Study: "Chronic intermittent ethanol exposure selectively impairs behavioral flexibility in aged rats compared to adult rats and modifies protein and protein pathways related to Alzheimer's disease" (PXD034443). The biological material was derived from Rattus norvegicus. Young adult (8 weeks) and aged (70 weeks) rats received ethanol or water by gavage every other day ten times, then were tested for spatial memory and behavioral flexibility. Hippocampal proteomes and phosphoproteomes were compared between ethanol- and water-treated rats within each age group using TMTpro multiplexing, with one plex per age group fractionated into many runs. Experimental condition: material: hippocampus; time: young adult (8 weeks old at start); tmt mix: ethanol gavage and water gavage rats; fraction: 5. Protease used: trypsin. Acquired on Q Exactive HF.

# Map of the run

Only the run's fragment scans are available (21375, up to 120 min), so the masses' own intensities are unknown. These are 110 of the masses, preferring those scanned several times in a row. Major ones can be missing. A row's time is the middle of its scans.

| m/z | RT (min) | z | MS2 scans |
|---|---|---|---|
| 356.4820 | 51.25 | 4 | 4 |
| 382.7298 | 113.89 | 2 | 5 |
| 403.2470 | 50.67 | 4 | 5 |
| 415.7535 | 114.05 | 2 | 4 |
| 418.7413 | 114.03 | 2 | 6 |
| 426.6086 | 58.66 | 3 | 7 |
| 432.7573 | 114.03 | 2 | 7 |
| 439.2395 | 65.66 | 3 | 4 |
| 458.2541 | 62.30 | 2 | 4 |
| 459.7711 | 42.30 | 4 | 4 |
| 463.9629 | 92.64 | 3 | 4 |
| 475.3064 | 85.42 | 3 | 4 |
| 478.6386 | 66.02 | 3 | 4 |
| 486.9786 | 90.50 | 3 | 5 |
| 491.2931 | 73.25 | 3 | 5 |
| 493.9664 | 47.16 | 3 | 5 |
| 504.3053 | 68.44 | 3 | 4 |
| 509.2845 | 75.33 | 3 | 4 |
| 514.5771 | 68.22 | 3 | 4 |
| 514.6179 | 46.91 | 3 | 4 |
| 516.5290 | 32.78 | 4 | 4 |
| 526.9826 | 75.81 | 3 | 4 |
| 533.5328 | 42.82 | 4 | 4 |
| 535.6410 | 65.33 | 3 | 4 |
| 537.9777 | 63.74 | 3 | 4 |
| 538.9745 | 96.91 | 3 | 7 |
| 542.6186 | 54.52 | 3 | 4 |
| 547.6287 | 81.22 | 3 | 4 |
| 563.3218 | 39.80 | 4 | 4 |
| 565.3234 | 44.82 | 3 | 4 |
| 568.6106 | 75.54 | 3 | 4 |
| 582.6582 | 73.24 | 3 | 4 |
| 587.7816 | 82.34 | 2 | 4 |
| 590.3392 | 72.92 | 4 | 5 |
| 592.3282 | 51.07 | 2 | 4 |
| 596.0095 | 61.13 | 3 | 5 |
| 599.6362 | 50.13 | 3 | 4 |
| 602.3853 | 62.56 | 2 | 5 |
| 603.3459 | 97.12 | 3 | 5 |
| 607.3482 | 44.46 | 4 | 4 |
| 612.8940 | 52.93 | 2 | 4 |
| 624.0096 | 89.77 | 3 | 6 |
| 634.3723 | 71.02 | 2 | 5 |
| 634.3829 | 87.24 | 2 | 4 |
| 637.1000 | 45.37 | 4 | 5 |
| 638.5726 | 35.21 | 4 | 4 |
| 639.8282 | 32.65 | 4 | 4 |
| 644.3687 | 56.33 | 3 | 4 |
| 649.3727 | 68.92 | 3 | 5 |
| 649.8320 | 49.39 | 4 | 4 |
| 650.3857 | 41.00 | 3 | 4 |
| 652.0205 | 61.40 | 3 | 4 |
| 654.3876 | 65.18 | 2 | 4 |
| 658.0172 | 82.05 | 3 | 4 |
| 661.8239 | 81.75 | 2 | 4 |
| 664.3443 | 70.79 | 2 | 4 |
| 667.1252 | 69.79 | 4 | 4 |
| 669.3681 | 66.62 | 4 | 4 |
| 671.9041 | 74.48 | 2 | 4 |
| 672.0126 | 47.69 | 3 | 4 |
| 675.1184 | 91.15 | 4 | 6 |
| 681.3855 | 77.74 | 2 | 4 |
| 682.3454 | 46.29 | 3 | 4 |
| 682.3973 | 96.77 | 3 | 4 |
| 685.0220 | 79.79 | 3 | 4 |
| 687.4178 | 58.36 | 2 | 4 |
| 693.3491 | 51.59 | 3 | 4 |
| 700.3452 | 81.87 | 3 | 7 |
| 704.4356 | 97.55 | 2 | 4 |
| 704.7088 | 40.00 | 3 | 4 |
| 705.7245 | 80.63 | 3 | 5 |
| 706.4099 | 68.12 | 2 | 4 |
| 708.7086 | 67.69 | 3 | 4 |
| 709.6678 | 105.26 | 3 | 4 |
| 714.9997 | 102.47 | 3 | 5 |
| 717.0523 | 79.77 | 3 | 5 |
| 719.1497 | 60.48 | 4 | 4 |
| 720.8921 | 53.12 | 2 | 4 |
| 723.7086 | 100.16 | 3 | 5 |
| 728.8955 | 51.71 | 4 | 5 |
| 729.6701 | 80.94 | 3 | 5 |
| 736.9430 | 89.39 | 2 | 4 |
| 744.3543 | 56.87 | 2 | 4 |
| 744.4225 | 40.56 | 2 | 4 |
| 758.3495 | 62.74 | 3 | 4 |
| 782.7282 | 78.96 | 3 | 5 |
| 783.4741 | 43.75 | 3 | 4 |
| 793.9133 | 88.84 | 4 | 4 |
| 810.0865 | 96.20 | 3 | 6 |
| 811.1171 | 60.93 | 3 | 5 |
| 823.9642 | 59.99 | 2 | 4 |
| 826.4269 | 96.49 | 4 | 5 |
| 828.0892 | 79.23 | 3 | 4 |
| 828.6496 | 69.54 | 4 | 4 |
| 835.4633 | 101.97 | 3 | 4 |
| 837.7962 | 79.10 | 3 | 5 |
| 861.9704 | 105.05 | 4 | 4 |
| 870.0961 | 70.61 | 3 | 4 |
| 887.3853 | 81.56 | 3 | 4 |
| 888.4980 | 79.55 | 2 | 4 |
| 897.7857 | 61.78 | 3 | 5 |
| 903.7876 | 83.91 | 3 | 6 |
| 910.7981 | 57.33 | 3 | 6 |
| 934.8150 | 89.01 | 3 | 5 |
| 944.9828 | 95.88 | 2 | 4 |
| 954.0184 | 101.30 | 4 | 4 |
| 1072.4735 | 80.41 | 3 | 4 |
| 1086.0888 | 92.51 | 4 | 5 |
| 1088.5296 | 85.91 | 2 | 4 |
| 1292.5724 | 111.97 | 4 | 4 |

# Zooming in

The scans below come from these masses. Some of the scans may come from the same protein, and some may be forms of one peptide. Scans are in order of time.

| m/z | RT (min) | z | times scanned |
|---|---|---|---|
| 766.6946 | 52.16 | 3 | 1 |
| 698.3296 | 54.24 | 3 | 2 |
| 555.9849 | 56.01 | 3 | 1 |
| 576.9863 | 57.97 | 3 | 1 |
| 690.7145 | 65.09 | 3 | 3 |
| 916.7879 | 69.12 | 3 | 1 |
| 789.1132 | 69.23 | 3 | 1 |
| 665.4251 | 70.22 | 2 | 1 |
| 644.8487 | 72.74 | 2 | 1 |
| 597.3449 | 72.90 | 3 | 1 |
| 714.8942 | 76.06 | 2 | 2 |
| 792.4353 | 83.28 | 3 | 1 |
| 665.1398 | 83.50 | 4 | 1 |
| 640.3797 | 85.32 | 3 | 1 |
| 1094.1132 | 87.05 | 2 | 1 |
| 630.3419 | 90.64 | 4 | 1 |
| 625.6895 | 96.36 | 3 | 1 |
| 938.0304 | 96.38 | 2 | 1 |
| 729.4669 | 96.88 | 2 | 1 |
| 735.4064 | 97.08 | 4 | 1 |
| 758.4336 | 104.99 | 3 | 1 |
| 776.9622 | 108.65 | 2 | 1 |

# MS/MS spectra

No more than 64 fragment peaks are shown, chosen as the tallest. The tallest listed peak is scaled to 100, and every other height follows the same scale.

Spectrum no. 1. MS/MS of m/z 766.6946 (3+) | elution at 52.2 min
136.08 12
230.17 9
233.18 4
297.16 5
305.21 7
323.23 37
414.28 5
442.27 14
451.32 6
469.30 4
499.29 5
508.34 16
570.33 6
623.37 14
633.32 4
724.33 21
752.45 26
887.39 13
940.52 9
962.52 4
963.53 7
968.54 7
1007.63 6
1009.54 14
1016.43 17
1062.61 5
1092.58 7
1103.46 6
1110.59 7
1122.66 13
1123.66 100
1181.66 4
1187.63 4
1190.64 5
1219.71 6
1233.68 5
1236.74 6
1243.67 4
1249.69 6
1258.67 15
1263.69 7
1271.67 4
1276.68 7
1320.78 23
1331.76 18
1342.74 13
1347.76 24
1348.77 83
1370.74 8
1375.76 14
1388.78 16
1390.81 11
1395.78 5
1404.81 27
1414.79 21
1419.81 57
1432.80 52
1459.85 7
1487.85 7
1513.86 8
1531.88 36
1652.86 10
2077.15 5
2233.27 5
Proposed sequence: (+304.21)-DSGC(+57.02)YESSENLEN(+0.98)GK(+304.21)
Reliability: 90%
Protein: SAM and SH3 domain containing 1 (Sash1, A0A8I6GLI1)
Peak annotations: 136.08 immonium Y, 305.21 intact tag, 451.32 y1, 508.34 y2, 623.37 y3, 633.32 y9-17(2+), 724.33 b4, 887.39 b5, 1016.43 b6, 1103.46 b7

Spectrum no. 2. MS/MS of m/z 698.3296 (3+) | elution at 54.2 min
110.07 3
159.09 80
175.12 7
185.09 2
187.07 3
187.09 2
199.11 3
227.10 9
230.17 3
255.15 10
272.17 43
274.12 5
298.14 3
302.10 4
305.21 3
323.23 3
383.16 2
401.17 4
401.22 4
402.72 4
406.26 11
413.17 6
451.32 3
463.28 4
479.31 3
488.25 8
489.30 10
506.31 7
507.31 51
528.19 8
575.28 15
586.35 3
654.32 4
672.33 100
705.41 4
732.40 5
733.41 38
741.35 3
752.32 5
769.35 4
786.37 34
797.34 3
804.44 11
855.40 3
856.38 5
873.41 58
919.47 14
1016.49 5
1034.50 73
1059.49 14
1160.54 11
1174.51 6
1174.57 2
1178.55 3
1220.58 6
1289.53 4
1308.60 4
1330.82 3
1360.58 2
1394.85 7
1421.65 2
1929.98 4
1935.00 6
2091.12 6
Proposed sequence: (+304.21)-TTPEADDWSNPSSEPR
Reliability: 99%
Protein: Protein-serine/threonine kinase (Pdk3, A6IPZ9)
Peak annotations: 159.09 immonium W, 175.12 y1, 185.09 int PS, 187.07 int AD, 199.11 int TP, 227.10 int PE, 255.15 y2-17, 272.17 y2, 274.12 int WS, 298.14 int PEA, 302.10 int ADD, 305.21 intact tag, 401.17 int PSSE, 401.22 y3, 406.26 b1, 413.17 int PEAD, 479.31 a2, 488.25 y4, 489.30 b2-18, 507.31 b2, 528.19 int PEADD, 575.28 y5, 586.35 b3-18, 654.32 y6-18, 672.33 y6, 705.41 a4, 733.41 b4, 769.35 y7-17, 786.37 y7, 804.44 b5, 855.40 y8-18, 856.38 y8-17, 873.41 y8, 919.47 b6, 1016.49 b7-18, 1034.50 b7, 1059.49 y9, 1174.51 y10, 1220.58 b8, 1289.53 y11, 1360.58 y12, 1421.65 b10

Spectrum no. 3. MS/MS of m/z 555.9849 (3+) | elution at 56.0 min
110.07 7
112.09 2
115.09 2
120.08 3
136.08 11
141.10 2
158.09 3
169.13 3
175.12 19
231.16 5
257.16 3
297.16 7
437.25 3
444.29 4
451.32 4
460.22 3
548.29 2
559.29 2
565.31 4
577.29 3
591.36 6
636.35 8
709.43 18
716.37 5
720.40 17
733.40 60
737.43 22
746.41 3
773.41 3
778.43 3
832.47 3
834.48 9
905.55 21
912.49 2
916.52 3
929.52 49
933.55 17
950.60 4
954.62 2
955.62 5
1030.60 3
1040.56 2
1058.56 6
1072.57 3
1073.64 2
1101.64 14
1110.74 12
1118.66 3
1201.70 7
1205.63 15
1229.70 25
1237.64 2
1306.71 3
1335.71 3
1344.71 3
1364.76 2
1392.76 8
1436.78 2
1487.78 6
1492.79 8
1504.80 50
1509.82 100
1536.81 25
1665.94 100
Proposed sequence: (+304.21)-RFEPVPAQYVR
Reliability: 99%
Protein: Neuropilin-2 (Nrp2, O35276)
Peak annotations: 112.09 immonium R-17, 120.08 immonium F, 136.08 immonium Y, 158.09 y1-17, 175.12 y1, 231.16 b1(2+), 257.16 y2-17, 297.16 int PAQ, 437.25 y3, 460.22 int PAQY, 548.29 y4-17, 559.29 int PAQYV, 565.31 y4, 591.36 b2-17, 636.35 y5, 709.43 a3, 716.37 y6-17, 720.40 b3-17, 733.40 y6, 737.43 b3, 832.47 y7, 834.48 b4, 905.55 a5, 912.49 y8-17, 916.52 b5-17, 929.52 y8, 933.55 b5, 1030.60 b6, 1040.56 y9-18, 1058.56 y9, 1073.64 a7, 1101.64 b7, 1201.70 a8, 1205.63 y10, 1229.70 b8, 1364.76 a9, 1392.76 b9, 1665.94 precursor

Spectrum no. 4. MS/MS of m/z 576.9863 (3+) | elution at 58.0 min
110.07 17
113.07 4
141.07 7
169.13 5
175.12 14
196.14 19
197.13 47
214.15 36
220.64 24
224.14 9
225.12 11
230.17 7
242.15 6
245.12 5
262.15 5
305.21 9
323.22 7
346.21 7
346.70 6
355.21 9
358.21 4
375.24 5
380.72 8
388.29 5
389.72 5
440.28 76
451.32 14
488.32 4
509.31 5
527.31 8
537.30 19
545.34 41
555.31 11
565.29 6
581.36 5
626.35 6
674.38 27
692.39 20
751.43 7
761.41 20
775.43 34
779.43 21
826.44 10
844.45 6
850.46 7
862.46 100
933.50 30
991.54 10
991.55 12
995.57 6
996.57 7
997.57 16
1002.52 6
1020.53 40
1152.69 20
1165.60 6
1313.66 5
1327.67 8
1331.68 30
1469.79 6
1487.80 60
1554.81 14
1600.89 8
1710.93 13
Proposed sequence: (+304.21)-QLYSASTEGLLSR
Reliability: 99%
Protein: Inactive dipeptidyl peptidase 10 (Dpp10, Q6Q629)
Peak annotations: 175.12 y1, 245.12 y2-17, 262.15 y2, 305.21 intact tag, 358.21 y3-17, 375.24 y3, 488.32 y4, 545.34 y5, 674.38 y6, 692.39 b3-17, 775.43 y7, 779.43 b4-17, 844.45 y8-18, 850.46 b5-17, 862.46 y8, 933.50 y9, 1002.52 y10-18, 1020.53 y10

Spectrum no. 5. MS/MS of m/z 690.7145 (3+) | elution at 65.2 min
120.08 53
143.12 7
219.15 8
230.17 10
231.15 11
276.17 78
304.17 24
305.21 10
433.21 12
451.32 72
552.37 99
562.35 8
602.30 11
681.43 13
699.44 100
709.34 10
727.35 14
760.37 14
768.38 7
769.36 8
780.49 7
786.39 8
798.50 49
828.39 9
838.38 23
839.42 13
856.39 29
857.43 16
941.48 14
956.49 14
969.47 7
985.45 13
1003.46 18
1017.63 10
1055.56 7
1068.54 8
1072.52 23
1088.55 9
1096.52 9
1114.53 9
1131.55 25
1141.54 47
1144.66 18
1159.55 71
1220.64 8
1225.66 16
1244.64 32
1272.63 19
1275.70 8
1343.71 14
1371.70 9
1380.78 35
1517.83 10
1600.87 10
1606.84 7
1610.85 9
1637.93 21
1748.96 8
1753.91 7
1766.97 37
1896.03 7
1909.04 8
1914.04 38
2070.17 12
Proposed sequence: (+304.21)-HC(+57.02)ASPVLNRASLRER
Reliability: 80%
Protein: Spermatogenesis-associated protein 6 (Spata6, Q99MU5), if the peptide is right
Peak annotations: 304.17 y2, 305.21 intact tag, 602.30 b2, 760.37 b4, 839.42 b5-18, 857.43 b5, 956.49 b6, 1380.78 y12-17, 1748.96 b13-18, 1766.97 b13, 1896.03 b14

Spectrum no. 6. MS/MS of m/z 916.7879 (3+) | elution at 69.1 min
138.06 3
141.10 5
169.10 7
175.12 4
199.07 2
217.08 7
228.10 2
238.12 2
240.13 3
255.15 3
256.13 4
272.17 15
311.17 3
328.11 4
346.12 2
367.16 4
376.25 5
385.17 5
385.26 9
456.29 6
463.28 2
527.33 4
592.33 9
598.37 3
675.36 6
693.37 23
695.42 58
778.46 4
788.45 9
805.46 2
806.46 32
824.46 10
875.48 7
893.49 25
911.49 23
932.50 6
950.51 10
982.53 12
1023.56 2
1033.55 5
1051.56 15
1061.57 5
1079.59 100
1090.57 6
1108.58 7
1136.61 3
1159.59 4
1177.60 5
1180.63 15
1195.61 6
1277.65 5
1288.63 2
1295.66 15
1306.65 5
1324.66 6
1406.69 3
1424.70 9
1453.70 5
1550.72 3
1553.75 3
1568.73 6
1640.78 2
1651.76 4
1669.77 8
Proposed sequence: (+304.21)-ASETLSGTGSEEDTPASEPAAALPR
Reliability: 99%
Protein: non-specific serine/threonine protein kinase (Ttbk1, A0A8I5ZQS3)
Peak annotations: 141.10 int PA-28, 169.10 int PA, 175.12 y1, 199.07 int SE-18, 217.08 int SE, 238.12 int PAS-18, 240.13 int PAA, 255.15 y2-17, 256.13 int PAS, 272.17 y2, 311.17 int PAAA, 328.11 int SEE-18, 346.12 int SEE, 376.25 b1, 385.17 int DTPA, 385.26 y3, 456.29 y4, 463.28 b2, 527.33 y5, 592.33 b3, 598.37 y6, 675.36 b4-18, 693.37 b4, 695.42 y7, 778.46 a5, 788.45 b5-18, 806.46 b5, 824.46 y8, 875.48 b6-18, 893.49 b6, 911.49 y9, 932.50 b7-18, 950.51 b7, 982.53 y10, 1023.56 a8, 1033.55 b8-18, 1051.56 b8, 1061.57 y11-18, 1079.59 y11, 1090.57 b9-18, 1108.58 b9, 1177.60 b10-18, 1180.63 y12, 1195.61 b10, 1277.65 y13-18, 1295.66 y13, 1306.65 b11-18, 1324.66 b11, 1406.69 y14-18, 1424.70 y14, 1453.70 b12, 1550.72 b13-18, 1553.75 y15, 1568.73 b13, 1640.78 y16, 1651.76 b14-18, 1669.77 b14

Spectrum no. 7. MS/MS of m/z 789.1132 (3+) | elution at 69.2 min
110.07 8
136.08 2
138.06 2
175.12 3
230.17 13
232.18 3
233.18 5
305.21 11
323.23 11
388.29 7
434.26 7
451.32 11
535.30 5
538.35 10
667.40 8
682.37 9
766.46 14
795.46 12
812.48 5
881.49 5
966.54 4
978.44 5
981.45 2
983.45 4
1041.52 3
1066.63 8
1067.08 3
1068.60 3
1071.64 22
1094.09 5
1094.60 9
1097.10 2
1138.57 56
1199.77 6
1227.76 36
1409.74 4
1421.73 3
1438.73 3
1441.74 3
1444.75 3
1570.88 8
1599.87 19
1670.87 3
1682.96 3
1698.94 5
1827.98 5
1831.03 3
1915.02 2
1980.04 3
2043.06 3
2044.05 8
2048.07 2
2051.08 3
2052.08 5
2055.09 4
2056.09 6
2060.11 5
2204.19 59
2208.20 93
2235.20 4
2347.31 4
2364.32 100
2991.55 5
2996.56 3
Proposed sequence: (+304.21)-ETFLK(+304.21)PC(+57.02)DVESK(+304.21)
Reliability: 99%
Protein: Formin 1 (Fmn1, D4A4Y9)
Peak annotations: 305.21 intact tag, 434.26 b1, 451.32 y1, 535.30 b2, 538.35 y2, 667.40 y3, 682.37 b3, 766.46 y4, 795.46 b4, 881.49 y5, 966.54 y11(2+), 1041.52 y6, 1138.57 y7, 1199.77 a5, 1227.76 b5, 1570.88 y8, 1599.87 b8, 1698.94 b9, 1827.98 b10, 1831.03 y10, 1915.02 b11

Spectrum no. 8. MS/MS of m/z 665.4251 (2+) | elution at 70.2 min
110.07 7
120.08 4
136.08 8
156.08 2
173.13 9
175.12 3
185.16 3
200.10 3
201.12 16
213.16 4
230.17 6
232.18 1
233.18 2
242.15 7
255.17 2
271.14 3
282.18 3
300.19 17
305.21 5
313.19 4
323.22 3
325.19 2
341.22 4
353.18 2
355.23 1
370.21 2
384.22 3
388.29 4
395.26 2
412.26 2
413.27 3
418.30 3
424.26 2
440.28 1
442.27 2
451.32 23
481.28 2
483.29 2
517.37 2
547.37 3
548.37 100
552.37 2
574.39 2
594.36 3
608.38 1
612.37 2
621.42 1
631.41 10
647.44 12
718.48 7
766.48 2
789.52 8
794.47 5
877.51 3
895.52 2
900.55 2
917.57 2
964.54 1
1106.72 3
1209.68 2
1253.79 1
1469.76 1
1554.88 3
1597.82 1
Proposed sequence: SIVLQAAVPK(+304.21)
Reliability: 99%
Protein: ADP-ribosylation factor-binding protein GGA3 (Gga3, A0A0G2JV04)
Peak annotations: 173.13 a2, 185.16 int IV-28, 200.10 int QA, 201.12 b2, 213.16 int IV, 242.15 int LQ, 271.14 int QAA, 282.18 b3-18, 300.19 b3, 305.21 intact tag, 313.19 int LQA, 341.22 int VLQ, 370.21 int QAAV, 384.22 int LQAA, 395.26 y5(2+), 412.26 int VLQA, 413.27 b4, 451.32 y1, 548.37 y2, 594.36 b6-18, 612.37 b6, 647.44 y3, 718.48 y4, 789.52 y5, 900.55 y6-17, 917.57 y6

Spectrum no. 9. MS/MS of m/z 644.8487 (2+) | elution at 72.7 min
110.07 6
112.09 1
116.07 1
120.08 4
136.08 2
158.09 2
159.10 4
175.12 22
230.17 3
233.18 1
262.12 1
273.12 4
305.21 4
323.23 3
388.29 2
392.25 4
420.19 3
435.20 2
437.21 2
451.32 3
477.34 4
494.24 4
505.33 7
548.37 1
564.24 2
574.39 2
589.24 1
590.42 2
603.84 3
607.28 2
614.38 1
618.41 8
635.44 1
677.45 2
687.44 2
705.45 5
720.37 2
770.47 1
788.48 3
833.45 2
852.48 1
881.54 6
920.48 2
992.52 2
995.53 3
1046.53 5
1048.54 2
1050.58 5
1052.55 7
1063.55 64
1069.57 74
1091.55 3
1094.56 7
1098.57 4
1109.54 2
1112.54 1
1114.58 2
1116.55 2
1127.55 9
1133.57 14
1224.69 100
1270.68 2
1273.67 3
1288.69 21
Proposed sequence: (+304.21)-SIISM(+15.99)FDR
Reliability: 99%
Protein: Programmed cell death protein 6 (Pdcd6, G3V7W1)
Peak annotations: 112.09 immonium R-17, 120.08 immonium F, 158.09 y1-17, 175.12 y1, 273.12 y2-17, 305.21 intact tag, 392.25 b1, 420.19 y3-17, 437.21 y3, 477.34 a2, 505.33 b2, 590.42 a3, 607.28 y5-64, 618.41 b3, 677.45 a4, 687.44 b4-18, 705.45 b4, 720.37 y6-64, 788.48 b5-64, 833.45 y7-64, 852.48 b5, 1050.58 b7-64, 1114.58 b7, 1288.69 precursor

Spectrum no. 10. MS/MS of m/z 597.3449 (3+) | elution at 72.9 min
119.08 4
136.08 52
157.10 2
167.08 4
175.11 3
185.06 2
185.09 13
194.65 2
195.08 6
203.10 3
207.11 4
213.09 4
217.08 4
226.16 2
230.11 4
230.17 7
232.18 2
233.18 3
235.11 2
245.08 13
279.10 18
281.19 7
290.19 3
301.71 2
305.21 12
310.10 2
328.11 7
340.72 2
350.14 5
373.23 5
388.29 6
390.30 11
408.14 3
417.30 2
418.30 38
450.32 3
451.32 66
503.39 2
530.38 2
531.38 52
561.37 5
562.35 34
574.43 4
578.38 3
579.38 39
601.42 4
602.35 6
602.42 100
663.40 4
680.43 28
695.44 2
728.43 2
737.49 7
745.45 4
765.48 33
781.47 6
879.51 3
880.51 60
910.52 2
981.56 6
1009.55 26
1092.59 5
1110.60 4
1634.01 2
Proposed sequence: (+304.21)-ILAYDETTQK(+304.21)
Reliability: 99%
Protein: Inactive dipeptidyl peptidase 10 (Dpp10, Q6Q629)
Peak annotations: 136.08 immonium Y, 175.11 int TT-28, 185.09 int TT-18, 203.10 int TT, 207.11 int AY-28, 217.08 int DE-28, 226.16 y1(2+), 230.11 int TQ, 235.11 int AY, 245.08 int DE, 279.10 int YD, 290.19 y2(2+), 305.21 intact tag, 340.72 y3(2+), 350.14 int AYD, 390.30 a1, 408.14 int YDE, 418.30 b1, 451.32 y1, 503.39 a2, 531.38 b2, 561.37 y2-18, 562.35 y2-17, 574.43 a3, 579.38 y2, 602.42 b3, 663.40 y3-17, 680.43 y3, 737.49 a4, 765.48 b4, 781.47 y4, 880.51 b5, 910.52 y5, 981.56 a6, 1009.55 b6, 1092.59 b7-18, 1110.60 b7

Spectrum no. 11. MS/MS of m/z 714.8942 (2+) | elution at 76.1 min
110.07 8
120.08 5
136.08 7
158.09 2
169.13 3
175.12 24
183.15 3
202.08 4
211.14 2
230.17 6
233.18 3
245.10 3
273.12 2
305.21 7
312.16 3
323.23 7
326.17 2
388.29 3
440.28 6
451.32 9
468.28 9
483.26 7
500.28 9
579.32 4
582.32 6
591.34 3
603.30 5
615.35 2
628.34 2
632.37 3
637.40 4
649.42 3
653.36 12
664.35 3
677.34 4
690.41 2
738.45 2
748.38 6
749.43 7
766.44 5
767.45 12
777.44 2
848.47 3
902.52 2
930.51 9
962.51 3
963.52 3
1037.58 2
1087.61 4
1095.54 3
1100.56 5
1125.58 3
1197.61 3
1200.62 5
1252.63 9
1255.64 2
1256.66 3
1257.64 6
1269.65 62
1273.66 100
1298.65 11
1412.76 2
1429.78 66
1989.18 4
Proposed sequence: (+304.21)-YNALYPLDR
Reliability: 99%
Protein: Exocyst complex component 8 (Exoc8, O54924)
Peak annotations: 136.08 immonium Y, 158.09 y1-17, 175.12 y1, 273.12 y2-17, 305.21 intact tag, 440.28 a1, 468.28 b1, 483.26 y4-17, 500.28 y4, 582.32 b2, 653.36 b3, 738.45 a4, 766.44 b4

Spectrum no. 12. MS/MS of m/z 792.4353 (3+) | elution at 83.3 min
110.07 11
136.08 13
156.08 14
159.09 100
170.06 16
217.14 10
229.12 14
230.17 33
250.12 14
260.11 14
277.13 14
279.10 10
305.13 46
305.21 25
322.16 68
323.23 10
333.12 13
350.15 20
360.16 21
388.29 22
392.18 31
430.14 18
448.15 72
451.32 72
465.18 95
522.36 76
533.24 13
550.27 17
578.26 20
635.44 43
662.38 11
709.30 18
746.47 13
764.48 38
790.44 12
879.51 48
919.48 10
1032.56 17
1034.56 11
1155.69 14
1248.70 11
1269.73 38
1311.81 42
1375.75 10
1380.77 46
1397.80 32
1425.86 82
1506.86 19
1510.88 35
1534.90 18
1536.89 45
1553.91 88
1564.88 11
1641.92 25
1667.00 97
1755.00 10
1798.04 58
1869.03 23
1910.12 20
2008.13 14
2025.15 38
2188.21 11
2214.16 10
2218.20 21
Proposed sequence: WYDLMIQNK(+304.21)DELAK(+304.21)
Reliability: 99%
Protein: Succinate-semialdehyde dehydrogenase, mitochondrial (Aldh5a1, P51650)
Peak annotations: 136.08 immonium Y, 159.09 immonium W, 229.12 int DL, 279.10 int YD, 305.21 intact tag, 322.16 a2, 350.15 b2, 360.16 int DLM, 392.18 int YDL, 451.32 y1, 465.18 b3, 522.36 y2, 550.27 a4, 578.26 b4, 635.44 y3, 662.38 int NK(+304.21)D, 709.30 b5, 746.47 y4-18, 764.48 y4, 790.44 int QNK(+304.21)D, 879.51 y5, 1311.81 y6, 1425.86 y7, 1536.89 y8-17, 1553.91 y8, 1667.00 y9, 1798.04 y10, 2008.13 y12-18

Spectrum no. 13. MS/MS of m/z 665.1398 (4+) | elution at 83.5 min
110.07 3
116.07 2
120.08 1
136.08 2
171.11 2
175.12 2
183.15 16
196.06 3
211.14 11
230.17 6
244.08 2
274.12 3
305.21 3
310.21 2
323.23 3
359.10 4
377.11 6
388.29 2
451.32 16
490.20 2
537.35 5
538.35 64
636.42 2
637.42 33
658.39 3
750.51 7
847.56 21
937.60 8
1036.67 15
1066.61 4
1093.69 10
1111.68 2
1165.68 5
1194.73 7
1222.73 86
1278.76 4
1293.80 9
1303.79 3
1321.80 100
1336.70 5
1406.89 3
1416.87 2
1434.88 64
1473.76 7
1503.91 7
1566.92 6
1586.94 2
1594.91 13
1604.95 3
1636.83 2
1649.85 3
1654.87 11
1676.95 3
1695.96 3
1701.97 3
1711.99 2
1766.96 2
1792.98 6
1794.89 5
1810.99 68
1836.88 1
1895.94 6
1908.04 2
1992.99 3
Proposed sequence: (+304.21)-AK(+304.21)EVGEVLC(+57.02)TDPLVSK(+304.21)
Reliability: 99%
Protein: Succinate-semialdehyde dehydrogenase, mitochondrial (Aldh5a1, P51650)
Peak annotations: 183.15 int PL-28, 211.14 int PL, 274.12 int LC(+57.02), 305.21 intact tag, 310.21 int PLV, 359.10 int C(+57.02)TD-18, 377.11 int C(+57.02)TD, 451.32 y1, 490.20 int LC(+57.02)TD, 538.35 y2, 637.42 y3, 750.51 y4, 847.56 y5, 937.60 b3, 1036.67 b4, 1093.69 b5, 1194.73 a6, 1222.73 b6, 1293.80 a7, 1303.79 b7-18, 1321.80 b7, 1406.89 a8, 1416.87 b8-18, 1434.88 b8, 1566.92 a9, 1594.91 b9, 1695.96 b10, 1792.98 b11-18, 1810.99 b11, 1908.04 b12

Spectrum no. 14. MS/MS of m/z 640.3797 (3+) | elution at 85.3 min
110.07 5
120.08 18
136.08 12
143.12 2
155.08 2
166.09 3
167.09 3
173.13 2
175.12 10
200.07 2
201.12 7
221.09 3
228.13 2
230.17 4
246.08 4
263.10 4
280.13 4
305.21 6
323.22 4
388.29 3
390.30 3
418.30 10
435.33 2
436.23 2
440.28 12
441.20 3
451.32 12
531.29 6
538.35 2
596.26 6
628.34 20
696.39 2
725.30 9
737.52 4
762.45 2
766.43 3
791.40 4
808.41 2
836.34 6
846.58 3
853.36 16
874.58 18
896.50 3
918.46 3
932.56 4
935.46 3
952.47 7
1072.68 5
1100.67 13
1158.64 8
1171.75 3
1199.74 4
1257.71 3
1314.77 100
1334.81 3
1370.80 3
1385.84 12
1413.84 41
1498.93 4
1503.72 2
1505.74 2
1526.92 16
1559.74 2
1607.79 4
Proposed sequence: (+304.21)-K(+304.21)HPEVDVLINF
Reliability: 99%
Protein: ATP-citrate synthase (Acly, P16638)
Peak annotations: 110.07 immonium H, 120.08 immonium F, 166.09 y1, 228.13 int IN, 263.10 y2-17, 280.13 y2, 305.21 intact tag, 441.20 int PEVD, 737.52 b1, 846.58 a2, 874.58 b2, 1072.68 a4, 1100.67 b4, 1171.75 a5, 1199.74 b5, 1314.77 b6, 1385.84 a7, 1413.84 b7, 1498.93 a8, 1526.92 b8

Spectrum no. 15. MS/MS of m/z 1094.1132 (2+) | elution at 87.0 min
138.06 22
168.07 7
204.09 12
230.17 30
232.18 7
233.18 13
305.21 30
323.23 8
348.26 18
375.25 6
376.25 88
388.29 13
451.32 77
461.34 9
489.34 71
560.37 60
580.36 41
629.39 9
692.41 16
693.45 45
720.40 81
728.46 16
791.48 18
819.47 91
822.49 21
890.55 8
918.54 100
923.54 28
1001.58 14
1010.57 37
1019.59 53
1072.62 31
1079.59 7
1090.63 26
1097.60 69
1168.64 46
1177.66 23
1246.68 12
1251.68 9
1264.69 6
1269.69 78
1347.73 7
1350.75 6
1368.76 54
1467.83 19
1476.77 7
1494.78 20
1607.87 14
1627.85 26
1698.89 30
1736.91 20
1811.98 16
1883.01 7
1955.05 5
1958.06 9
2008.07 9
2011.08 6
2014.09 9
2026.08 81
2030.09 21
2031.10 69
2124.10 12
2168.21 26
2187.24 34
Proposed sequence: (+304.21)-AIAC(+57.02)VVTASSTELEK(+304.21)
Reliability: 99%
Protein: Ecm29 proteasome adaptor and scaffold (Ecpas, A0A8I6A123)
Peak annotations: 305.21 intact tag, 348.26 a1, 376.25 b1, 451.32 y1, 461.34 a2, 489.34 b2, 560.37 b3, 580.36 y2, 692.41 a4, 693.45 y3, 720.40 b4, 791.48 a5, 819.47 b5, 822.49 y4, 890.55 a6, 918.54 b6, 923.54 y5, 1001.58 b7-18, 1010.57 y6, 1019.59 b7, 1072.62 b8-18, 1079.59 y7-18, 1090.63 b8, 1097.60 y7, 1168.64 y8, 1177.66 b9, 1246.68 b10-18, 1251.68 y9-18, 1264.69 b10, 1269.69 y9, 1347.73 b11-18, 1350.75 y10-18, 1368.76 y10, 1467.83 y11, 1476.77 b12-18, 1494.78 b12, 1607.87 b13, 1627.85 y12, 1698.89 y13, 1736.91 b14, 1811.98 y14

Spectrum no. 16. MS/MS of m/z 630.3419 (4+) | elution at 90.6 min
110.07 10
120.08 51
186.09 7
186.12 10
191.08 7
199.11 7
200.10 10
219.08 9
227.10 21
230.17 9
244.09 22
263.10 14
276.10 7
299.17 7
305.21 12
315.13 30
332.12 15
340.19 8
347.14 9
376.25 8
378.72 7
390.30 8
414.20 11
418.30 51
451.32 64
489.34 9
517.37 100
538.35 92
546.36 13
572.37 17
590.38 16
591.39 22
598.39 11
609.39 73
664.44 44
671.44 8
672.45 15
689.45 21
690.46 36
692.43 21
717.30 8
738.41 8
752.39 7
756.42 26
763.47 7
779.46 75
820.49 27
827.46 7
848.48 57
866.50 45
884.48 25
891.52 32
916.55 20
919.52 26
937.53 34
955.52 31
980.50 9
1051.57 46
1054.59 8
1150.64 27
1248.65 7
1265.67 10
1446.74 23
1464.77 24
Proposed sequence: (+304.21)-IVFDSANVDQAVAGAM(+15.99)ASK(+304.21)
Reliability: 99%
Protein: Succinate-semialdehyde dehydrogenase, mitochondrial (Aldh5a1, P51650)
Peak annotations: 120.08 immonium F, 186.09 int AN, 191.08 int AM(+15.99)-28, 200.10 int QA, 219.08 int AM(+15.99), 244.09 int DQ, 263.10 int FD, 276.10 int GAM(+15.99), 299.17 int QAV, 305.21 intact tag, 315.13 int DQA, 347.14 int AGAM(+15.99), 378.72 y4(2+), 390.30 a1, 414.20 int VDQA, 418.30 b1, 451.32 y1, 517.37 b2, 538.35 y2, 609.39 y3, 664.44 b3, 692.43 y4-64, 738.41 y4-18, 756.42 y4, 763.47 y5-64, 779.46 b4, 820.49 y6-64, 827.46 y5, 848.48 b5-18, 866.50 b5, 884.48 y6, 891.52 y7-64, 919.52 b6-18, 937.53 b6, 955.52 y7, 1051.57 b7, 1054.59 y8, 1150.64 b8, 1248.65 b9-17, 1265.67 b9, 1464.77 b11

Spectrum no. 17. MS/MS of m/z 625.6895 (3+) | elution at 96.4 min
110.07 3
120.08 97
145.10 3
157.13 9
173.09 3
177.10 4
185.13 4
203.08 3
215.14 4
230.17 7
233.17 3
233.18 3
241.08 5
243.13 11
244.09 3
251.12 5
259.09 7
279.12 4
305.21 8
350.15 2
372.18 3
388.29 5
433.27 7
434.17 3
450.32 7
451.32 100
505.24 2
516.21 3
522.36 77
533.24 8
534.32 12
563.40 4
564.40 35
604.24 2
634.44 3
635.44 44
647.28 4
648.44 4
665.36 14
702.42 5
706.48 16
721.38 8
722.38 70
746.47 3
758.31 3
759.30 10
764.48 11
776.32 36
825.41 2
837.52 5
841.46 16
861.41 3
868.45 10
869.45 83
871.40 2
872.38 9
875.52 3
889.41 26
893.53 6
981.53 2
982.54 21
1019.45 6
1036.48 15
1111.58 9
Proposed sequence: (+304.21)-QTMGFLEEALK(+304.21)
Reliability: 99%
Protein: Exocyst complex component 8 (Exoc8, O54924)
Peak annotations: 120.08 immonium F, 157.13 int AL-28, 185.13 int AL, 215.14 int LE-28, 241.08 int EE-18, 243.13 int LE, 259.09 int EE, 305.21 intact tag, 372.18 int LEE, 433.27 b1, 451.32 y1, 534.32 b2, 564.40 y2, 635.44 y3, 665.36 b3, 722.38 b4, 746.47 y4-18, 764.48 y4, 841.46 a5, 869.45 b5, 875.52 y5-18, 893.53 y5, 982.54 b6, 1111.58 b7

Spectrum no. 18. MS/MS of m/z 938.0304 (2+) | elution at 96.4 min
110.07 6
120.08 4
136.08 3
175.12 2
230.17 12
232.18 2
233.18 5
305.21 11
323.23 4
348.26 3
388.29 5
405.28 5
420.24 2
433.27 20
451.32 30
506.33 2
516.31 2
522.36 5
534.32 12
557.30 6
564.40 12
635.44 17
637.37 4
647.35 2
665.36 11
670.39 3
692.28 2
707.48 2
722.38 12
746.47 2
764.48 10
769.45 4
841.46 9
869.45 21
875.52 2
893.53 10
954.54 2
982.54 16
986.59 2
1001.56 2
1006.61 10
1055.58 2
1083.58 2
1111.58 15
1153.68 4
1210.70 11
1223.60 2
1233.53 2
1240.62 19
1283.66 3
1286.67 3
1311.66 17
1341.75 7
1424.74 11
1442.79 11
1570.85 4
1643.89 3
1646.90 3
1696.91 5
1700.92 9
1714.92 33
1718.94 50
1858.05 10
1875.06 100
The same neutral mass as scan 17, in a different charge state and at about the same time. The peaks in common include scan 17's b5, b6, b7, y1, y2, y3, y4 and y5.
Proposed sequence: (+304.21)-QTMGFLEEALK(+304.21)
Reliability: 99%
Protein: Exocyst complex component 8 (Exoc8, O54924)
Peak annotations: 120.08 immonium F, 305.21 intact tag, 405.28 a1, 433.27 b1, 451.32 y1, 506.33 a2, 516.31 b2-18, 534.32 b2, 564.40 y2, 635.44 y3, 637.37 a3, 647.35 b3-18, 665.36 b3, 722.38 b4, 746.47 y4-18, 764.48 y4, 841.46 a5, 869.45 b5, 875.52 y5-18, 893.53 y5, 954.54 a6, 982.54 b6, 1006.61 y6, 1083.58 a7, 1111.58 b7, 1153.68 y7, 1210.70 y8, 1223.60 b8-17, 1240.62 b8, 1283.66 a9, 1311.66 b9, 1341.75 y9, 1424.74 b10, 1442.79 y10, 1875.06 precursor

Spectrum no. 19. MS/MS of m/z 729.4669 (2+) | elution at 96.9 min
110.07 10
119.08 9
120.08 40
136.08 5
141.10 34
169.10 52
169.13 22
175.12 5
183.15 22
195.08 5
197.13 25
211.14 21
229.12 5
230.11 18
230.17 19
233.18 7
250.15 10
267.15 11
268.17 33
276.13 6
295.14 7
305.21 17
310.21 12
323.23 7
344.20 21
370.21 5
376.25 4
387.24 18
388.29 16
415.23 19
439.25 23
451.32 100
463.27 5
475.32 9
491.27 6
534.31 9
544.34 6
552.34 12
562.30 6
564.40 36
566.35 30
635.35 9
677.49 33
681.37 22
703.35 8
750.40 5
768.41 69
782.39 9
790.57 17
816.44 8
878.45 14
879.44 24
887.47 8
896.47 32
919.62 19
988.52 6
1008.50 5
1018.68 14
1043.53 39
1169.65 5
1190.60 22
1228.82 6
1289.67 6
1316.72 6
Proposed sequence: TQPIVEILLK(+304.21)
Reliability: 99%
Protein: Calcium binding protein 39-like (Cab39l, F7FIZ4)
Peak annotations: 230.11 b2, 305.21 intact tag, 310.21 int PIV, 439.25 int PIVE, 451.32 y1, 552.34 int PIVEI, 564.40 y2, 677.49 y3, 790.57 y4, 919.62 y5, 1018.68 y6, 1228.82 y8

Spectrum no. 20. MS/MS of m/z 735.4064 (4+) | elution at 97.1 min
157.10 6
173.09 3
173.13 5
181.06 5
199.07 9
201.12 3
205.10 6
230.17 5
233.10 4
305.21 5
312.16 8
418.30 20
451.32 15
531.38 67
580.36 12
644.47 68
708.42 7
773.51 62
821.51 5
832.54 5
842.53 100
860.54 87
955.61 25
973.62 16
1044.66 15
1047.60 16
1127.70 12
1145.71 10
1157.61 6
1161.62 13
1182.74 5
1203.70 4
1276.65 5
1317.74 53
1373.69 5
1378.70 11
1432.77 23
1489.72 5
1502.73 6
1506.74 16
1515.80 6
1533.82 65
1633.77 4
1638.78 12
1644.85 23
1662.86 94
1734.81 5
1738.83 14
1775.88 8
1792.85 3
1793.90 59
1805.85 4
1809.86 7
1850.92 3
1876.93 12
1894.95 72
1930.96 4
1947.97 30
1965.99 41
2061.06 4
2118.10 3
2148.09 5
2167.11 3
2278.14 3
Proposed sequence: (+304.21)-LLIESLATMETDNRPELQEK(+304.21)
Reliability: 99%
Protein: Ecm29 proteasome adaptor and scaffold (Ecpas, A0A8I6A123)
Peak annotations: 173.09 int AT, 173.13 int SL-28, 201.12 int SL, 205.10 int TM-28, 233.10 int TM, 305.21 intact tag, 418.30 b1, 451.32 y1, 531.38 b2, 580.36 y2, 644.47 b3, 708.42 y3, 773.51 b4, 821.51 y4, 832.54 a5, 842.53 b5-18, 860.54 b5, 955.61 b6-18, 973.62 b6, 1044.66 b7, 1047.60 y6, 1127.70 b8-18, 1145.71 b8, 1203.70 y7, 1317.74 y8, 1432.77 y9, 1515.80 y10-18, 1533.82 y10, 1644.85 y11-18, 1662.86 y11, 1775.88 y12-18, 1793.90 y12, 1876.93 y13-18, 1894.95 y13, 1947.97 y14-18, 1965.99 y14, 2061.06 y15-18, 2118.10 b16, 2148.09 y16-18

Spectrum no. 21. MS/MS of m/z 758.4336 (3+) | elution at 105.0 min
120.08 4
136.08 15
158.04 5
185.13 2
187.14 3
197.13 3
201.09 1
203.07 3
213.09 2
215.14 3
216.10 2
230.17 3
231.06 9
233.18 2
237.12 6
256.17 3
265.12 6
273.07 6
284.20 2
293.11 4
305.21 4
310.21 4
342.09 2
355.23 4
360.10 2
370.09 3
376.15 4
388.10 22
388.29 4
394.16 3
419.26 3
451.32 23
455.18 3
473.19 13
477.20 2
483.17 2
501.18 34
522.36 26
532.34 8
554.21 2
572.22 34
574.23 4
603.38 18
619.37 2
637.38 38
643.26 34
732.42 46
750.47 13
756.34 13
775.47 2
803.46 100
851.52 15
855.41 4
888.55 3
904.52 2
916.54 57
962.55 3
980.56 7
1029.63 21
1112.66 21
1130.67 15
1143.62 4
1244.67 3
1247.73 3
Proposed sequence: (+304.21)-NLAEALLTYETLDAK(+304.21)
Reliability: 99%
Protein: ATP-dependent zinc metalloprotease YME1L1 (Yme1l1, Q925S8)
Peak annotations: 136.08 immonium Y, 185.13 int LA, 187.14 int LT-28, 197.13 int LT-18, 201.09 int AE, 215.14 int LT, 237.12 int TY-28, 265.12 int TY, 293.11 int YE, 305.21 intact tag, 376.15 int TYE-18, 394.16 int TYE, 419.26 b1, 451.32 y1, 522.36 y2, 532.34 b2, 603.38 b3, 619.37 y3-18, 637.38 y3, 732.42 b4, 750.47 y4, 775.47 a5, 803.46 b5, 851.52 y5, 888.55 a6, 916.54 b6, 962.55 y6-18, 980.56 y6, 1029.63 b7, 1112.66 b8-18, 1130.67 b8, 1143.62 y7, 1244.67 y8

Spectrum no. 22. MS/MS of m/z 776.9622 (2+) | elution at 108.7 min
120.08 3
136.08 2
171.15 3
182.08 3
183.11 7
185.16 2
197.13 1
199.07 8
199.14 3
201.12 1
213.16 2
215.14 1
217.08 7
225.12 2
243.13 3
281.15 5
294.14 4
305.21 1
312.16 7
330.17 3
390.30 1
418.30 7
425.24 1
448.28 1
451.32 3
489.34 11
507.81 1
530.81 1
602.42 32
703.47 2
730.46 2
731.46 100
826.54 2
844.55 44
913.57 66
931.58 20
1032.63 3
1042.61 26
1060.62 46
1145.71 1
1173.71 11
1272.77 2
Proposed sequence: (+304.21)-IALELSELVVY
Reliability: 99%
Protein: 1-phosphatidylinositol 4,5-bisphosphate phosphodiesterase gamma-1 (Plcg1, P10686)
Peak annotations: 136.08 immonium Y, 171.15 int VV-28, 182.08 y1, 183.11 int LS-18, 185.16 int LV-28, 199.07 int SE-18, 199.14 int VV, 201.12 int LS, 213.16 int LV, 215.14 int LE-28, 217.08 int SE, 225.12 int LE-18, 243.13 int LE, 281.15 y2, 305.21 intact tag, 312.16 int ELS-18, 330.17 int ELS, 390.30 a1, 418.30 b1, 489.34 b2, 602.42 b3, 703.47 a4, 731.46 b4, 826.54 b5-18, 844.55 b5, 913.57 b6-18, 931.58 b6, 1032.63 a7, 1042.61 b7-18, 1060.62 b7, 1145.71 a8, 1173.71 b8, 1272.77 b9

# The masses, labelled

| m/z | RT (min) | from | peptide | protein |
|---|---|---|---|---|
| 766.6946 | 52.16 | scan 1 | (+304.21)-DSGC(+57.02)YESSENLEN(+0.98)GK(+304.21) | Sash1 |
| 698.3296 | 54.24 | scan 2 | (+304.21)-TTPEADDWSNPSSEPR | Pdk3 |
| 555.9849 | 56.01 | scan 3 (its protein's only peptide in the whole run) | (+304.21)-RFEPVPAQYVR | Nrp2 (rests on one peptide) |
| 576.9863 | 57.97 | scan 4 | (+304.21)-QLYSASTEGLLSR | Dpp10 |
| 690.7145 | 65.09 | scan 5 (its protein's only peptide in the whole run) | (+304.21)-HC(+57.02)ASPVLNRASLRER (uncertain) | Spata6, if the peptide is right (rests on one peptide) |
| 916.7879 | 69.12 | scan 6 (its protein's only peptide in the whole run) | (+304.21)-ASETLSGTGSEEDTPASEPAAALPR | Ttbk1 (rests on one peptide) |
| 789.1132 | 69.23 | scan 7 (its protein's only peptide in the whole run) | (+304.21)-ETFLK(+304.21)PC(+57.02)DVESK(+304.21) | Fmn1 (rests on one peptide) |
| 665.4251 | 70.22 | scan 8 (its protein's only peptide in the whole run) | SIVLQAAVPK(+304.21) | Gga3 (rests on one peptide) |
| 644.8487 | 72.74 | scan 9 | (+304.21)-SIISM(+15.99)FDR | Pdcd6 |
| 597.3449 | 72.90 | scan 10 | (+304.21)-ILAYDETTQK(+304.21) | Dpp10 |
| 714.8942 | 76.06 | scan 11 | (+304.21)-YNALYPLDR | Exoc8 |
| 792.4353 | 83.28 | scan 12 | WYDLMIQNK(+304.21)DELAK(+304.21) | Aldh5a1 |
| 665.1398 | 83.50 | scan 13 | (+304.21)-AK(+304.21)EVGEVLC(+57.02)TDPLVSK(+304.21) | Aldh5a1 |
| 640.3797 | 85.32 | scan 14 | (+304.21)-K(+304.21)HPEVDVLINF | Acly |
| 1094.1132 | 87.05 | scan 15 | (+304.21)-AIAC(+57.02)VVTASSTELEK(+304.21) | Ecpas |
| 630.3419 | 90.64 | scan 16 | (+304.21)-IVFDSANVDQAVAGAM(+15.99)ASK(+304.21) | Aldh5a1 |
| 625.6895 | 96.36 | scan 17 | (+304.21)-QTMGFLEEALK(+304.21) | Exoc8 |
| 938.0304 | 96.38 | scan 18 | (+304.21)-QTMGFLEEALK(+304.21) | Exoc8 |
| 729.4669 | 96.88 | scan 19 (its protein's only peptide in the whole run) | TQPIVEILLK(+304.21) | Cab39l (rests on one peptide) |
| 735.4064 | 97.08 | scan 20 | (+304.21)-LLIESLATMETDNRPELQEK(+304.21) | Ecpas |
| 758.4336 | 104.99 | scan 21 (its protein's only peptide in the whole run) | (+304.21)-NLAEALLTYETLDAK(+304.21) | Yme1l1 (rests on one peptide) |
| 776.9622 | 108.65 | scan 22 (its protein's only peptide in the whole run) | (+304.21)-IALELSELVVY | Plcg1 (rests on one peptide) |

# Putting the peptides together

- Scans 4 and 10: 2 peptides of Inactive dipeptidyl peptidase 10 (Dpp10, Q6Q629). These scans cover residues 428-437 and 451-463 of its 796 residues.
- Scans 11, 17 and 18: 2 peptides of Exocyst complex component 8 (Exoc8, O54924). These scans cover residues 218-226 and 614-624 of its 716 residues.
- Scans 12, 13 and 16: 3 peptides of Succinate-semialdehyde dehydrogenase, mitochondrial (Aldh5a1, P51650). These scans cover residues 115-128, 252-267 and 302-320 of its 523 residues.
- Scans 15 and 20: 2 peptides of Ecm29 proteasome adaptor and scaffold (Ecpas, A0A8I6A123). These scans cover residues 1630-1644 and 1853-1872 of its 1884 residues.